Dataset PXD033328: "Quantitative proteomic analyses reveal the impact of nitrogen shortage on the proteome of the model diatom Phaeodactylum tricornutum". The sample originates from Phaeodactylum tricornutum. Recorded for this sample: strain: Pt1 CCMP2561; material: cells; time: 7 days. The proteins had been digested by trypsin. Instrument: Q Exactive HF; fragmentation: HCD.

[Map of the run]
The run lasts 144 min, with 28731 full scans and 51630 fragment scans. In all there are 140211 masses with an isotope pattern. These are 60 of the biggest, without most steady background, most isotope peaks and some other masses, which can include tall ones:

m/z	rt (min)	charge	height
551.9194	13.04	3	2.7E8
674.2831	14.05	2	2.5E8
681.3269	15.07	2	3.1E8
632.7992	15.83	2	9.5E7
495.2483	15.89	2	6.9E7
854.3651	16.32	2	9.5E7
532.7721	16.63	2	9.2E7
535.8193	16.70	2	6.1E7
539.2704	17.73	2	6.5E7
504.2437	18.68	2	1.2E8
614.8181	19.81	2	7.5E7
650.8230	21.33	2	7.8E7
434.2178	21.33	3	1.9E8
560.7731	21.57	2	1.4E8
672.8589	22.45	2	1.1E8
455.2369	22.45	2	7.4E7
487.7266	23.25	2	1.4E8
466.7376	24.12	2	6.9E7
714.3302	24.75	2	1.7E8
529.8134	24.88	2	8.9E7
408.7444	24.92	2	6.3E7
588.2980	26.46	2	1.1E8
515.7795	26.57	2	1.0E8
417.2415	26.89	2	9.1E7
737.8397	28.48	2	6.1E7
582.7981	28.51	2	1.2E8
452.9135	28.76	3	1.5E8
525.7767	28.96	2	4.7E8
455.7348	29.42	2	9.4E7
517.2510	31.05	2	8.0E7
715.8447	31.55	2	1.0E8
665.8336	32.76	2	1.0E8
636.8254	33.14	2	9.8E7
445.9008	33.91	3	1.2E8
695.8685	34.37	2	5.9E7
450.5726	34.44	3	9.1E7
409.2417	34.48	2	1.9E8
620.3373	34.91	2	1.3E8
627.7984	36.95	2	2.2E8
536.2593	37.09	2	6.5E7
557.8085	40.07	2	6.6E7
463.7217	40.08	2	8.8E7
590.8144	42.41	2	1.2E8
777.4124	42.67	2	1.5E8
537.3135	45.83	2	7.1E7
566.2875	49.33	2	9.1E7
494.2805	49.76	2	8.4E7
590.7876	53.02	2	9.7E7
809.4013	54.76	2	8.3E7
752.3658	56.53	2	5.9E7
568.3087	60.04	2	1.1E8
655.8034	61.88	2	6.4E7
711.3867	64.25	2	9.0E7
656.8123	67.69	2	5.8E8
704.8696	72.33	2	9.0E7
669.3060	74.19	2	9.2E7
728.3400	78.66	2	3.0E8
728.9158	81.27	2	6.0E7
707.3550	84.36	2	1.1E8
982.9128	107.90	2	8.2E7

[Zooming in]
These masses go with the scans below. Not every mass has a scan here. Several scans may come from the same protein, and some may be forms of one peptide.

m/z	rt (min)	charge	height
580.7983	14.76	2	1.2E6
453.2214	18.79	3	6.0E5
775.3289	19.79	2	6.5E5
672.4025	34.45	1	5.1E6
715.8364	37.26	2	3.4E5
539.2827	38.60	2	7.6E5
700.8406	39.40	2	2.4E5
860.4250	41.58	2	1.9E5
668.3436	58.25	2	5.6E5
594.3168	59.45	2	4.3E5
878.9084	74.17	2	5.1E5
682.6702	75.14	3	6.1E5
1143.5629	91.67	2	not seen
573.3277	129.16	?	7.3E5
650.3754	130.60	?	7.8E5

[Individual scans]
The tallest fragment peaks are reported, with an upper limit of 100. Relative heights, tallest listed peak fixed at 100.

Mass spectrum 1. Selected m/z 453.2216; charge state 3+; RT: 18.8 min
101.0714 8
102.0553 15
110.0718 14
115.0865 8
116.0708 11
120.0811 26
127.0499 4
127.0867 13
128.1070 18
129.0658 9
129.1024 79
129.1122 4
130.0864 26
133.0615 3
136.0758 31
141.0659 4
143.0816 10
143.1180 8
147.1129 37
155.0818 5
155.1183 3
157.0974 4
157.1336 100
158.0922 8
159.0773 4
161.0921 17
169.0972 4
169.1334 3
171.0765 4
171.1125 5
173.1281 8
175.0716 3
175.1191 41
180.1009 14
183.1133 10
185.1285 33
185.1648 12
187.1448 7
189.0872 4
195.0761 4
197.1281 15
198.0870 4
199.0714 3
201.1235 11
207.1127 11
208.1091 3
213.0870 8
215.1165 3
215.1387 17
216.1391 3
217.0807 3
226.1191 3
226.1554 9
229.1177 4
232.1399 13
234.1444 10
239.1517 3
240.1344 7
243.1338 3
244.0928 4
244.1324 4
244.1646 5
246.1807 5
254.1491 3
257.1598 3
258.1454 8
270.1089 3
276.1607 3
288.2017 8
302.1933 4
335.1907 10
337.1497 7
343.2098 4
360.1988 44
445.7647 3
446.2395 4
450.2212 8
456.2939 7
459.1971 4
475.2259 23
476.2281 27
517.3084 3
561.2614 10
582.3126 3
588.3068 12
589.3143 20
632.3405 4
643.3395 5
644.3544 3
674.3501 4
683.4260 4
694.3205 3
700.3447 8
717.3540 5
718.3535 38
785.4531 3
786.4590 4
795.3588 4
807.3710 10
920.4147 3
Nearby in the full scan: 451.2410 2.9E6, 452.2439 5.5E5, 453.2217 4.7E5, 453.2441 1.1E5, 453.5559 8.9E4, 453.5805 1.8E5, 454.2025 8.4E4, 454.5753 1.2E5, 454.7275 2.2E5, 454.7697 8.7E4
Assignments: none
Interpretation: unassigned

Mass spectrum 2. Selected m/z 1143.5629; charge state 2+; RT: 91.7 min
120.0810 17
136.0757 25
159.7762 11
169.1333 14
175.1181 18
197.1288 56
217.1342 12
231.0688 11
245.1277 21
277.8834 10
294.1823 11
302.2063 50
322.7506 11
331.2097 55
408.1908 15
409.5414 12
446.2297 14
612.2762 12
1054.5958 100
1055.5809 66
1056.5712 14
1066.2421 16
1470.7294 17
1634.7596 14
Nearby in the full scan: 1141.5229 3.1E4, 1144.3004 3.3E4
Assignments:
* 175.1181 = y1 +R
* 331.2097 = y3 +GV
* 446.2297 = y4 +D
* 1054.5958 = y10
* 1470.7294 = y14
* 197.1288 = b2 +VP
* 169.1333 = a2
* 217.1342 = PF-CO internal
* 245.1277 = PF internal
* 408.1908 = PFY internal
* 120.0810 = immonium F
* 136.0757 = immonium Y
Interpretation: VPFYGSYTEADPVVIAEDGVR with an M+2 precursor
Posterior probability: 0.90
Source protein: signal-recognition-particle GTPase (PHATR_13417, B5Y444)

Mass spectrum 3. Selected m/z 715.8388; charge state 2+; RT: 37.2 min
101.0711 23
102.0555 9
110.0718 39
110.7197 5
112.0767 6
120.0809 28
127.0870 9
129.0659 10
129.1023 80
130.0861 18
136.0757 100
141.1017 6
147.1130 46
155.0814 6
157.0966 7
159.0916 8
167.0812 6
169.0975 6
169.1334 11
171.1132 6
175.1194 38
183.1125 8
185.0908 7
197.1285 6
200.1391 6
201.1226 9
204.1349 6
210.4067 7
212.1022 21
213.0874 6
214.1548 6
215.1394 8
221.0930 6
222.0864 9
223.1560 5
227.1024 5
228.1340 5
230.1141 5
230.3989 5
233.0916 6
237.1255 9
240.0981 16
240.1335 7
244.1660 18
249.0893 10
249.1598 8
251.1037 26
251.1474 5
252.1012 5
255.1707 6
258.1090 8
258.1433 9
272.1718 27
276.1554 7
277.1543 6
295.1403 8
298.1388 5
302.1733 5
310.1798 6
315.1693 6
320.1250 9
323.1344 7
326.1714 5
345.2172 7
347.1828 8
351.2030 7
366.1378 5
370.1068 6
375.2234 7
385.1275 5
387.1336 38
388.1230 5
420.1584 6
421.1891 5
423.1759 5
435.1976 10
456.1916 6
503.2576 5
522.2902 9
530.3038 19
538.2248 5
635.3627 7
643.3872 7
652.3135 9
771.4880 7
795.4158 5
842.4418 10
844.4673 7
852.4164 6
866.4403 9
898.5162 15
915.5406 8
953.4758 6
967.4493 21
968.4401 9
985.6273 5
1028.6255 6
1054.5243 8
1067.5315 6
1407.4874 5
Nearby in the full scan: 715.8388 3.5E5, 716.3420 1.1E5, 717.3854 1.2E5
Assignments:
* 147.1130 = y1 +K
* 276.1554 = y2 +E
* 375.2234 = y3 +V
* 522.2902 = y4 +F
* 866.4403 = y7 +AC[+57.0215]L
* 953.4758 = y8 +S
* 1054.5243 = y9 +T
* 249.0893 = b2 +M[+15.9949]T
* 129.1023 = y1-H2O
* 130.0861 = y1-NH3
* 258.1433 = y2-H2O
* 185.0908 = b2-CH4SO
* 221.0930 = a2
* 101.0711 = immonium Q
* 102.0555 = immonium E
* 120.0809 = immonium F
Interpretation: M[+15.9949]TQTSAC[+57.0215]LFVEK
Posterior probability: 0.90
Source protein: Uncharacterized protein (PHATRDRAFT_49832, B7GC02)

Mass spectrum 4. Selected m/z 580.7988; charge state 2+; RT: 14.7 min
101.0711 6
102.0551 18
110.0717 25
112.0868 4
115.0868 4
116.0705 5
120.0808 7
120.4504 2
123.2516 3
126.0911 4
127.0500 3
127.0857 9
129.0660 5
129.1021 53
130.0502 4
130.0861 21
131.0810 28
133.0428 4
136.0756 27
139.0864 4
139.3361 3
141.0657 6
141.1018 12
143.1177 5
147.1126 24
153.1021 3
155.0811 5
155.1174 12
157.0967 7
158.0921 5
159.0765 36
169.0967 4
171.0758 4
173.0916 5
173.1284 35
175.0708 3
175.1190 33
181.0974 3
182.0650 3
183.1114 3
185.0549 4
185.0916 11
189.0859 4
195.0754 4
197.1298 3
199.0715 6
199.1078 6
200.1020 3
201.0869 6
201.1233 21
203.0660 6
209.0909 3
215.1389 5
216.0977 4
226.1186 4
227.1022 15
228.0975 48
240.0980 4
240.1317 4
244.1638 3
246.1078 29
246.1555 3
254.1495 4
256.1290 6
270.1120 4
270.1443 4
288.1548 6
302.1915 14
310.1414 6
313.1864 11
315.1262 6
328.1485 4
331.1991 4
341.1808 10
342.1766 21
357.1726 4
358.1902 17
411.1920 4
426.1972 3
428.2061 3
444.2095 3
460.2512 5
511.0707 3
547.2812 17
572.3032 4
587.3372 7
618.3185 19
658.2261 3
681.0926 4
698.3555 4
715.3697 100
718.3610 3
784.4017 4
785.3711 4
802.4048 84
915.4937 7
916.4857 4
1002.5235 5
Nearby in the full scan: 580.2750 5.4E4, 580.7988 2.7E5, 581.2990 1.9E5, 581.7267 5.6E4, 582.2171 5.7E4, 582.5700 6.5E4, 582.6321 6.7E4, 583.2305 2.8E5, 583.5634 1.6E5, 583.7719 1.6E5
Assignments:
* 175.1190 = y1 +R
* 460.2512 = y4 +TPS
* 547.2812 = y5 +S
* 618.3185 = y6 +A
* 715.3697 = y7 +P
* 358.1902 = y7^2
* 915.4937 = y9 +IS
* 1002.5235 = y10 +S
* 159.0765 = b2 +SA
* 246.1078 = b3 +S
* 802.4048 = b9
* 158.0921 = y1-NH3
* 342.1766 = y3-NH3
* 698.3555 = y7-NH3
* 784.4017 = y8-H2O
* 785.3711 = y8-NH3
* 141.0657 = b2-H2O
* 228.0975 = b3-H2O
* 341.1808 = b4-H2O
* 131.0810 = a2
* 141.1018 = PA-CO internal
* 157.0967 = SP-CO internal
* 169.0967 = PA internal
* 171.0758 = ST-H2O internal
* 173.1284 = SI-CO internal
* 181.0974 = TP-H2O internal
* 183.1114 = SI-H2O internal
* 185.0916 = SP internal
* 189.0859 = ST internal
* 199.1078 = TP internal
* 201.1233 = SI internal
* 256.1290 = SPA internal
* 270.1443 = SIS-H2O internal
* 288.1548 = SIS internal
* 112.0868 = immonium R-NH3
Interpretation: SASISPASTPSR
Posterior probability: 0.99
Source protein: Uncharacterized protein (PHATRDRAFT_49832, B7GC02)

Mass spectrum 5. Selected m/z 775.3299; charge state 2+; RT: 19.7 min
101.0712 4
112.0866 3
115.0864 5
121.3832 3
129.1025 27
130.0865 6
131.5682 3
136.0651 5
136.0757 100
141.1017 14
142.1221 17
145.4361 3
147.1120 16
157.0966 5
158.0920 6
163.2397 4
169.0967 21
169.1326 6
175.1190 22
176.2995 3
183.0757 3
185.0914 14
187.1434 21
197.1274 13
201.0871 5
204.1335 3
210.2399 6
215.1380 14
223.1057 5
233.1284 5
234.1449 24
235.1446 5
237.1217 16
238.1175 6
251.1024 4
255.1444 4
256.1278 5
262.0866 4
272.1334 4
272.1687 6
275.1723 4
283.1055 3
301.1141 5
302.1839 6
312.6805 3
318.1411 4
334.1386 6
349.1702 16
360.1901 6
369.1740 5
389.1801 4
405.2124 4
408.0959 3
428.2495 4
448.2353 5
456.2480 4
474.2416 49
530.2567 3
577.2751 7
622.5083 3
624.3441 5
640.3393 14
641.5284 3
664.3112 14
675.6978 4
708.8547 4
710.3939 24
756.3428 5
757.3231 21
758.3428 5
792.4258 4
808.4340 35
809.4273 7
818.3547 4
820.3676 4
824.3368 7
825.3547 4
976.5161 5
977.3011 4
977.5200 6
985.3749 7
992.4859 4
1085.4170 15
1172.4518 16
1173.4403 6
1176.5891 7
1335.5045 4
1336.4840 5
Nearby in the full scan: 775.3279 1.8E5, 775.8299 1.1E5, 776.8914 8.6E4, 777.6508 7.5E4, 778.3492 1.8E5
Assignments:
* 147.1120 = y1 +K
* 234.1449 = y2 +S
* 349.1702 = y3 +D
* 448.2353 = y4 +V
* 577.2751 = y5 +E
* 664.3112 = y6 +S
* 824.3368 = y7 +C[+57.0215]
* 1085.4170 = y9 +TC[+57.0215]
* 1172.4518 = y10 +S
* 1335.5045 = y11 +Y
* 215.1380 = b2 +LT
* 129.1025 = y1-H2O
* 130.0865 = y1-NH3
* 197.1274 = b2-H2O
* 360.1901 = b3-H2O
* 187.1434 = a2
* 408.0959 = C[+57.0215]C[+57.0215]S internal
* 136.0757 = immonium Y
Interpretation: LTYSTC[+57.0215]C[+57.0215]SEVDSK
Posterior probability: 0.99
Source protein: PX domain-containing protein (PHATRDRAFT_3137, B7FY79)

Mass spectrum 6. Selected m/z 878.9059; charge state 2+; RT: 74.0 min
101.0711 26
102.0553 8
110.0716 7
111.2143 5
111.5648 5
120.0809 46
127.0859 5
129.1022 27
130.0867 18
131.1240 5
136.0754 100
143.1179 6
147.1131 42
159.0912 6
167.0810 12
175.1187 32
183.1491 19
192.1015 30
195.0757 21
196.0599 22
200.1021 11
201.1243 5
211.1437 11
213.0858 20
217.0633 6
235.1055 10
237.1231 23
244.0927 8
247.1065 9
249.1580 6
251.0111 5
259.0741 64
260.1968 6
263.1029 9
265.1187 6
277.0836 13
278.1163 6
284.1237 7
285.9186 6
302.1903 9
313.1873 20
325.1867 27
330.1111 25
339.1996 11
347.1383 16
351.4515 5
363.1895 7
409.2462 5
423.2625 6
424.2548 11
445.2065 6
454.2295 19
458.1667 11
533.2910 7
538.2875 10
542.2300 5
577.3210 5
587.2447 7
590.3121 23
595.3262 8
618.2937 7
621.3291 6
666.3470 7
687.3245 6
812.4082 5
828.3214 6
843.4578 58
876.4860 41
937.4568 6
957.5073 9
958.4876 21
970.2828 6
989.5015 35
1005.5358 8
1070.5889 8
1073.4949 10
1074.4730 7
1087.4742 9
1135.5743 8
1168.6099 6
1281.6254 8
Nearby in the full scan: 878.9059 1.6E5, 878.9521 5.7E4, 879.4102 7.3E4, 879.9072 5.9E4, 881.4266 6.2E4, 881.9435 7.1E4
Assignments:
* 147.1131 = y1 +K
* 260.1968 = y2 +I
* 423.2625 = y3 +Y
* 538.2875 = y4 +D
* 666.3470 = y5 +Q
* 876.4860 = y7 +PL
* 1005.5358 = y8 +E
* 1281.6254 = y10 +FE
* 277.0836 = b2 +EM[+15.9949]
* 129.1022 = y1-H2O
* 130.0867 = y1-NH3
* 213.0858 = b2-CH4SO
* 259.0741 = b2-H2O
* 284.1237 = b3-CH4SO
* 330.1111 = b3-H2O
* 458.1667 = b4-H2O
* 102.0553 = a1
* 347.1383 = M[+15.9949]AQ internal
* 454.2295 = PLQD internal
* 101.0711 = immonium Q
* 120.0809 = immonium F
* 136.0754 = immonium Y
Interpretation: EM[+15.9949]AQFEEPLQDYIK
Posterior probability: 0.99
Source protein: PX domain-containing protein (PHATRDRAFT_3137, B7FY79)

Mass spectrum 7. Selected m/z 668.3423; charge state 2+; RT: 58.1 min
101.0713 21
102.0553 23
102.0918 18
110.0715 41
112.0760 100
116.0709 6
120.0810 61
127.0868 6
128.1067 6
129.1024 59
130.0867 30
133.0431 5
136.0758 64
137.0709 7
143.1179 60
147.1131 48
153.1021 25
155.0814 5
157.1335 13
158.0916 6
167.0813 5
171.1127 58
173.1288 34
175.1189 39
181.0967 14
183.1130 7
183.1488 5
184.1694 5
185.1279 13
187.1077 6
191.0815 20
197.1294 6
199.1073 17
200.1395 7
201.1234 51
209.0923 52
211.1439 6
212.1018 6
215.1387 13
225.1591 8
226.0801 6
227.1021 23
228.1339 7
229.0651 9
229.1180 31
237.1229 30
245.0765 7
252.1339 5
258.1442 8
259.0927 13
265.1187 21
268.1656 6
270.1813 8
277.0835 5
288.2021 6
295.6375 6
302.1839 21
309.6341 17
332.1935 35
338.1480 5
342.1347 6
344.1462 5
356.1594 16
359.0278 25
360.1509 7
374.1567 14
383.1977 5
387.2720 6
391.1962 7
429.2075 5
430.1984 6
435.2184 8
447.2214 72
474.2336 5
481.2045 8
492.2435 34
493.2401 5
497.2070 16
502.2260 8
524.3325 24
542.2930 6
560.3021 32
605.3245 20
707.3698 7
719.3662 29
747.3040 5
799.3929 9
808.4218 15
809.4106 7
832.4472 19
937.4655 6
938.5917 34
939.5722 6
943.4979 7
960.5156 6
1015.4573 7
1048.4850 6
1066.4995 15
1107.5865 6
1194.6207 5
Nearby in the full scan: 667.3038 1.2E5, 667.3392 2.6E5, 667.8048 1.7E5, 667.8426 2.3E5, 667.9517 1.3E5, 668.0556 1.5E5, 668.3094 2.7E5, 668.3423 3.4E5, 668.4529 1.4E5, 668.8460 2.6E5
Assignments:
* 147.1131 = y1 +K
* 332.1935 = y3 +GQ
* 447.2214 = y4 +N[+0.9840]
* 560.3021 = y5 +L
* 707.3698 = y6 +F
* 808.4218 = y7 +T
* 937.4655 = y8 +E
* 1066.4995 = y9 +E
* 171.1127 = b2 +GL
* 270.1813 = b3 +V
* 129.1024 = y1-H2O
* 130.0867 = y1-NH3
* 258.1442 = y2-NH3
* 429.2075 = y4-H2O
* 430.1984 = y4-NH3
* 1048.4850 = y9-H2O
* 153.1021 = b2-H2O
* 143.1179 = a2
* 101.0713 = immonium Q
* 102.0553 = immonium E
* 120.0810 = immonium F
Interpretation: GLVEETFLN[+0.9840]GQK
Posterior probability: 0.99
Source protein: Uncharacterized protein (PHATRDRAFT_49832, B7GC02)

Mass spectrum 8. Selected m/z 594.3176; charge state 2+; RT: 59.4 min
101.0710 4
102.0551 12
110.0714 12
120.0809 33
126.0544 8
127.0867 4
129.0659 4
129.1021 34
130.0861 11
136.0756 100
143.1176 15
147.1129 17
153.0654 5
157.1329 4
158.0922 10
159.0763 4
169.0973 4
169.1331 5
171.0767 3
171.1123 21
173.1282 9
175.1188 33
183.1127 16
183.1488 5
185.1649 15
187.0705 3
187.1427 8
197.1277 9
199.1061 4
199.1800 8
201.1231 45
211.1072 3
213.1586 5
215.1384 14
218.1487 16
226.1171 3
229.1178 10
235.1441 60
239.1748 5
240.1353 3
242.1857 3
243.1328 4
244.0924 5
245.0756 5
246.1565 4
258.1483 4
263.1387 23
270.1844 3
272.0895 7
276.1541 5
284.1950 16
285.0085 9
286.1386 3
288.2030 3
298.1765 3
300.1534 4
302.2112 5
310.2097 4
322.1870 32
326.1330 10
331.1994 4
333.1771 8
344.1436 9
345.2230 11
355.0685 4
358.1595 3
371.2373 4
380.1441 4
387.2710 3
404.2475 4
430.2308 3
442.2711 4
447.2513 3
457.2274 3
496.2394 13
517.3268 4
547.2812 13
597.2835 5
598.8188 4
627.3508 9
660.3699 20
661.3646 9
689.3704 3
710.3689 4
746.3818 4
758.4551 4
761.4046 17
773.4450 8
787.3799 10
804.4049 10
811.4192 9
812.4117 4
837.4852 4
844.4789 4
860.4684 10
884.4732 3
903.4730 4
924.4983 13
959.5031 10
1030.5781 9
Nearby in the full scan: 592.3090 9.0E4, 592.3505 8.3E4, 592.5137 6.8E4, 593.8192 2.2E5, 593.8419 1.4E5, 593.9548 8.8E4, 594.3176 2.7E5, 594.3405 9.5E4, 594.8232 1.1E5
Assignments:
* 175.1188 = y1 +R
* 246.1565 = y2 +A
* 345.2230 = y3 +V
* 547.2812 = y5 +SD
* 660.3699 = y6 +L
* 773.4450 = y7 +L
* 844.4789 = y8 +A
* 959.5031 = y9 +D
* 229.1178 = b2 +EV
* 344.1436 = b3 +D
* 158.0922 = y1-NH3
* 211.1072 = b2-H2O
* 326.1330 = b3-H2O
* 710.3689 = b7-H2O
* 102.0551 = a1
* 201.1231 = a2
* 286.1386 = VDA internal
* 300.1534 = DAL internal
Interpretation: EVDALLSDVAR
Posterior probability: 0.99
Source protein: signal-recognition-particle GTPase (PHATR_13417, B5Y444)

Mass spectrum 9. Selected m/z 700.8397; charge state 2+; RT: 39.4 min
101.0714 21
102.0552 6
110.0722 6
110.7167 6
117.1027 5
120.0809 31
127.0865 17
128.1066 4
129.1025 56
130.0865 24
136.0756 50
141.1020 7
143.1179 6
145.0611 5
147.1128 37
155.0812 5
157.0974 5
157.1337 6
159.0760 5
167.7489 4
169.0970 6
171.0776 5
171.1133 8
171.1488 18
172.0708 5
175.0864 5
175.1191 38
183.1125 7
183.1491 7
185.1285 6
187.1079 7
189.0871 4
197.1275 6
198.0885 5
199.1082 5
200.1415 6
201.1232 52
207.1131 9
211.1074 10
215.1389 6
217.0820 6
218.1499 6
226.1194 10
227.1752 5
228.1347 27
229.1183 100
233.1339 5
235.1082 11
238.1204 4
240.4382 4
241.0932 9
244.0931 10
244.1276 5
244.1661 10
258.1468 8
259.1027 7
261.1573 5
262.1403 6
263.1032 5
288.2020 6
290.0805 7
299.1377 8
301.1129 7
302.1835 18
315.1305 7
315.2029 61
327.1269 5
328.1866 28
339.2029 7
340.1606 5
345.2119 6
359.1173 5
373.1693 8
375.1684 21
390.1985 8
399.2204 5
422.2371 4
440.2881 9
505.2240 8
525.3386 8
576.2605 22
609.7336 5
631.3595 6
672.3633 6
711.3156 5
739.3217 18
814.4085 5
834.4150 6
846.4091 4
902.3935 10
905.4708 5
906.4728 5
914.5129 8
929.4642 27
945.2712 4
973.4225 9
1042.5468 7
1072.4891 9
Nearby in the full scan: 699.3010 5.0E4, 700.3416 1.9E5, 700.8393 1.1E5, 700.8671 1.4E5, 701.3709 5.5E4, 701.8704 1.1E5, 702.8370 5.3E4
Assignments:
* 147.1128 = y1 +K
* 262.1403 = y2 +D
* 390.1985 = y3 +Q
* 505.2240 = y4 +D
* 576.2605 = y5 +A
* 739.3217 = y6 +Y
* 902.3935 = y7 +Y
* 973.4225 = y8 +A
* 1072.4891 = y9 +V
* 229.1183 = b2 +VE
* 328.1866 = b3 +V
* 129.1025 = y1-H2O
* 130.0865 = y1-NH3
* 244.1276 = y2-H2O
* 373.1693 = y3-NH3
* 211.1074 = b2-H2O
* 201.1232 = a2
* 315.1305 = ADQ internal
* 359.1173 = DQD internal
* 399.2204 = EVVA internal
* 101.0714 = immonium Q
* 102.0552 = immonium E
* 136.0756 = immonium Y
Interpretation: VEVVAYYADQDK with an M+1 precursor
Posterior probability: 0.99
Source protein: Uncharacterized protein (PHATRDRAFT_49832, B7GC02)

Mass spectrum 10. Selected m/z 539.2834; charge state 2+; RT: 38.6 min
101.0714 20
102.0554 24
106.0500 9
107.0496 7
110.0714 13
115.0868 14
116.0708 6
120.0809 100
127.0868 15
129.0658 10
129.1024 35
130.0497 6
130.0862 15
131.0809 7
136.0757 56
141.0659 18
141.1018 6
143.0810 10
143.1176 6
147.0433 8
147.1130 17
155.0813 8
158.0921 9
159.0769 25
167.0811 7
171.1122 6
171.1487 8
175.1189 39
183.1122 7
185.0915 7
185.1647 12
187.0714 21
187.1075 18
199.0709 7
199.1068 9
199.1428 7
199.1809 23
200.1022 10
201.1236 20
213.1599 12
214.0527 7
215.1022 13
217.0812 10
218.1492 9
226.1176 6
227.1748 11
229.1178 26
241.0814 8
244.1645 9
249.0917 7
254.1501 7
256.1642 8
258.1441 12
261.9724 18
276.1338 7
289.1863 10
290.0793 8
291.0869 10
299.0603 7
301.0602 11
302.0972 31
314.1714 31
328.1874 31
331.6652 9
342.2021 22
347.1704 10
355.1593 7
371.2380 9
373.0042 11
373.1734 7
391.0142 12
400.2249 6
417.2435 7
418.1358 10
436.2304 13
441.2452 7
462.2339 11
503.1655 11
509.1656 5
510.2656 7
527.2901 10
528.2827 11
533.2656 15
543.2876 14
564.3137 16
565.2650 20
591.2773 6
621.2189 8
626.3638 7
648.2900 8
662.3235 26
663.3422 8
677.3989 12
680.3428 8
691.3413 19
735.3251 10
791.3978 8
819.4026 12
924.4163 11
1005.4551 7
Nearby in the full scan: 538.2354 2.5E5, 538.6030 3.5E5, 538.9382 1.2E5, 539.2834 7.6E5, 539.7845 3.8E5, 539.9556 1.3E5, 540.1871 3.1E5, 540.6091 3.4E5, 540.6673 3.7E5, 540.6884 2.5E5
Assignments:
* 147.1130 = y1 +K
* 218.1492 = y2 +A
* 289.1863 = y3 +A
* 417.2435 = y4 +Q
* 564.3137 = y5 +F
* 677.3989 = y6 +I
* 187.0714 = b2 +AD
* 302.0972 = b3 +D
* 129.1024 = y1-H2O
* 130.0862 = y1-NH3
* 201.1236 = y2-NH3
* 159.0769 = a2
* 328.1874 = DVI internal
* 347.1704 = FQA internal
* 101.0714 = immonium Q
* 120.0809 = immonium F
Interpretation: ADDVIFQAAK
Posterior probability: 0.99
Source protein: PX domain-containing protein (PHATRDRAFT_3137, B7FY79)

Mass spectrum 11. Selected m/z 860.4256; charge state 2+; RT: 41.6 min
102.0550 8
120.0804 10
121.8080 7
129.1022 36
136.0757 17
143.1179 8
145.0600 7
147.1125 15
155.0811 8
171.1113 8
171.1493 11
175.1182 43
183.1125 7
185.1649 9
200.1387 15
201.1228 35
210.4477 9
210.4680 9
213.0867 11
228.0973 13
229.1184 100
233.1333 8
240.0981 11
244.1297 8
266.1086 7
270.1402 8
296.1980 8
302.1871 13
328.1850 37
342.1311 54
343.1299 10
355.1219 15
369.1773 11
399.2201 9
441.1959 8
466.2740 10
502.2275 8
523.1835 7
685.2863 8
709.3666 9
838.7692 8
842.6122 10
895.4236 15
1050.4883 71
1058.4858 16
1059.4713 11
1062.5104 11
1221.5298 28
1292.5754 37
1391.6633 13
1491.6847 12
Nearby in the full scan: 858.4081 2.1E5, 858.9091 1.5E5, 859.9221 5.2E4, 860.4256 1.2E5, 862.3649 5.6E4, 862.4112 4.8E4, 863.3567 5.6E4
Assignments:
* 175.1182 = y1 +R
* 466.2740 = y3 +KY
* 709.3666 = y5 +QD
* 895.4236 = y7 +AD
* 1058.4858 = y8 +Y
* 1221.5298 = y9 +Y
* 1292.5754 = y10 +A
* 1391.6633 = y11 +V
* 229.1184 = b2 +VE
* 328.1850 = b3 +V
* 201.1228 = a2
* 143.1179 = VA-CO internal
* 171.1113 = VA internal
* 244.1297 = DK internal
* 399.2201 = EVVA internal
* 102.0550 = immonium E
* 136.0757 = immonium Y
Interpretation: VEVVAYYADQDKYR with an M+1 precursor
Posterior probability: 0.99
Source protein: Uncharacterized protein (PHATRDRAFT_49832, B7GC02)

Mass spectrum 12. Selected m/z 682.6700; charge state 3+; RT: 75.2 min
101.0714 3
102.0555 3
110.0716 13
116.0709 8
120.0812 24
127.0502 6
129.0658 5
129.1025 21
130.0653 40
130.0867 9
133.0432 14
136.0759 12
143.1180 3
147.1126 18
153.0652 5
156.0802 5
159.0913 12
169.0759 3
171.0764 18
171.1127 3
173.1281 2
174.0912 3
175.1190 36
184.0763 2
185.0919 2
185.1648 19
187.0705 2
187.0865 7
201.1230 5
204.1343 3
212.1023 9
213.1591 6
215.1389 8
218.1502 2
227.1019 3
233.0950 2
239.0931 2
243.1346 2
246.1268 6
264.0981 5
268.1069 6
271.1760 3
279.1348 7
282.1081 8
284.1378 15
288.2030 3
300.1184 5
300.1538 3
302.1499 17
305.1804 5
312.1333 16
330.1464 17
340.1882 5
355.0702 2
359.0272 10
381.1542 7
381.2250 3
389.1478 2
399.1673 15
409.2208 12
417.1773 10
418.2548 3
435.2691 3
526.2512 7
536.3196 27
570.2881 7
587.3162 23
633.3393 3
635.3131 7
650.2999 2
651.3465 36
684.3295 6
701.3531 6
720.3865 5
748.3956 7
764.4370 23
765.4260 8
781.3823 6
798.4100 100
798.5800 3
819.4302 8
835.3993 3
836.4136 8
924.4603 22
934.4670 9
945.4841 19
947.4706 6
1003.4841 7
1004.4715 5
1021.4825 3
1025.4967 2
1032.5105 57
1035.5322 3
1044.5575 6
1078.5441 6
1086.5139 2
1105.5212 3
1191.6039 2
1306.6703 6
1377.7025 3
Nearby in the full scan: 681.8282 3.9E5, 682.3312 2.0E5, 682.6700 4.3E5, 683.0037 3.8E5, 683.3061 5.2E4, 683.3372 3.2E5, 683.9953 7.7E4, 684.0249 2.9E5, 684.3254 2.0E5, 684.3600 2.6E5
Assignments:
* 175.1190 = y1 +R
* 288.2030 = y2 +L
* 435.2691 = y3 +F
* 536.3196 = y4 +T
* 651.3465 = y5 +D
* 764.4370 = y6 +L
* 924.4603 = y7 +C[+57.0215]
* 1025.4967 = y8 +T
* 171.1127 = b2 +VA
* 409.2208 = b4 +TH
* 635.3131 = b6 +PE
* 748.3956 = b7 +L
* 819.4302 = b8 +A
* 934.4670 = b9 +D
* 1021.4825 = b10 +S
* 271.1760 = y2-NH3
* 633.3393 = y5-H2O
* 1003.4841 = b10-H2O
* 143.1180 = a2
* 381.2250 = a4
* 300.1538 = LAD internal
* 340.1882 = PEL internal
* 389.1478 = C[+57.0215]LD internal
* 526.2512 = PELAD internal
* 102.0555 = immonium E
* 110.0716 = immonium H
* 120.0812 = immonium F
* 133.0432 = immonium C(cam)
Interpretation: VATHPELADSTC[+57.0215]LDTFLR
Posterior probability: 0.99
Source protein: PX domain-containing protein (PHATRDRAFT_3137, B7FY79)

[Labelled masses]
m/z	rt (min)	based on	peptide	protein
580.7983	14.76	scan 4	SASISPASTPSR	Uncharacterized protein (B7GC02)
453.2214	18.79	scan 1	not assigned	-
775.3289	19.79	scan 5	LTYSTC[+57.0215]C[+57.0215]SEVDSK	PX domain-containing protein (B7FY79)
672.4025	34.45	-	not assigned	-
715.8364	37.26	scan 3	M[+15.9949]TQTSAC[+57.0215]LFVEK	Uncharacterized protein (B7GC02)
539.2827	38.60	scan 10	ADDVIFQAAK	PX domain-containing protein (B7FY79)
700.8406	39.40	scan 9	VEVVAYYADQDK with an M+1 precursor	Uncharacterized protein (B7GC02)
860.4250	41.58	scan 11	VEVVAYYADQDKYR with an M+1 precursor	Uncharacterized protein (B7GC02)
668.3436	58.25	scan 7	GLVEETFLN[+0.9840]GQK	Uncharacterized protein (B7GC02)
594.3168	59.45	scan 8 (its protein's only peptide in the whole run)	EVDALLSDVAR	signal-recognition-particle GTPase (B5Y444) (rests on one peptide)
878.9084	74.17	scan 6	EM[+15.9949]AQFEEPLQDYIK	PX domain-containing protein (B7FY79)
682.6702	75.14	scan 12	VATHPELADSTC[+57.0215]LDTFLR	PX domain-containing protein (B7FY79)
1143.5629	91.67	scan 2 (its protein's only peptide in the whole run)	VPFYGSYTEADPVVIAEDGVR with an M+2 precursor	signal-recognition-particle GTPase (B5Y444) (rests on one peptide)
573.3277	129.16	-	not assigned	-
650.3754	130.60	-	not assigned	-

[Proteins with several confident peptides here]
- Scans 2 and 8: 2 peptides of signal-recognition-particle GTPase (PHATR_13417, B5Y444). These scans cover residues 29-39 and 170-190 of its 510 residues.
- Scans 3, 4, 7, 9 and 11: 5 peptides of Uncharacterized protein (PHATRDRAFT_49832, B7GC02). These scans cover residues 20-31, 138-163 and 184-195 of its 262 residues.
- Scans 5, 6, 10 and 12: 4 peptides of PX domain-containing protein (PHATRDRAFT_3137, B7FY79). These scans cover residues 99-126, 260-273 and 290-302 of its 392 residues.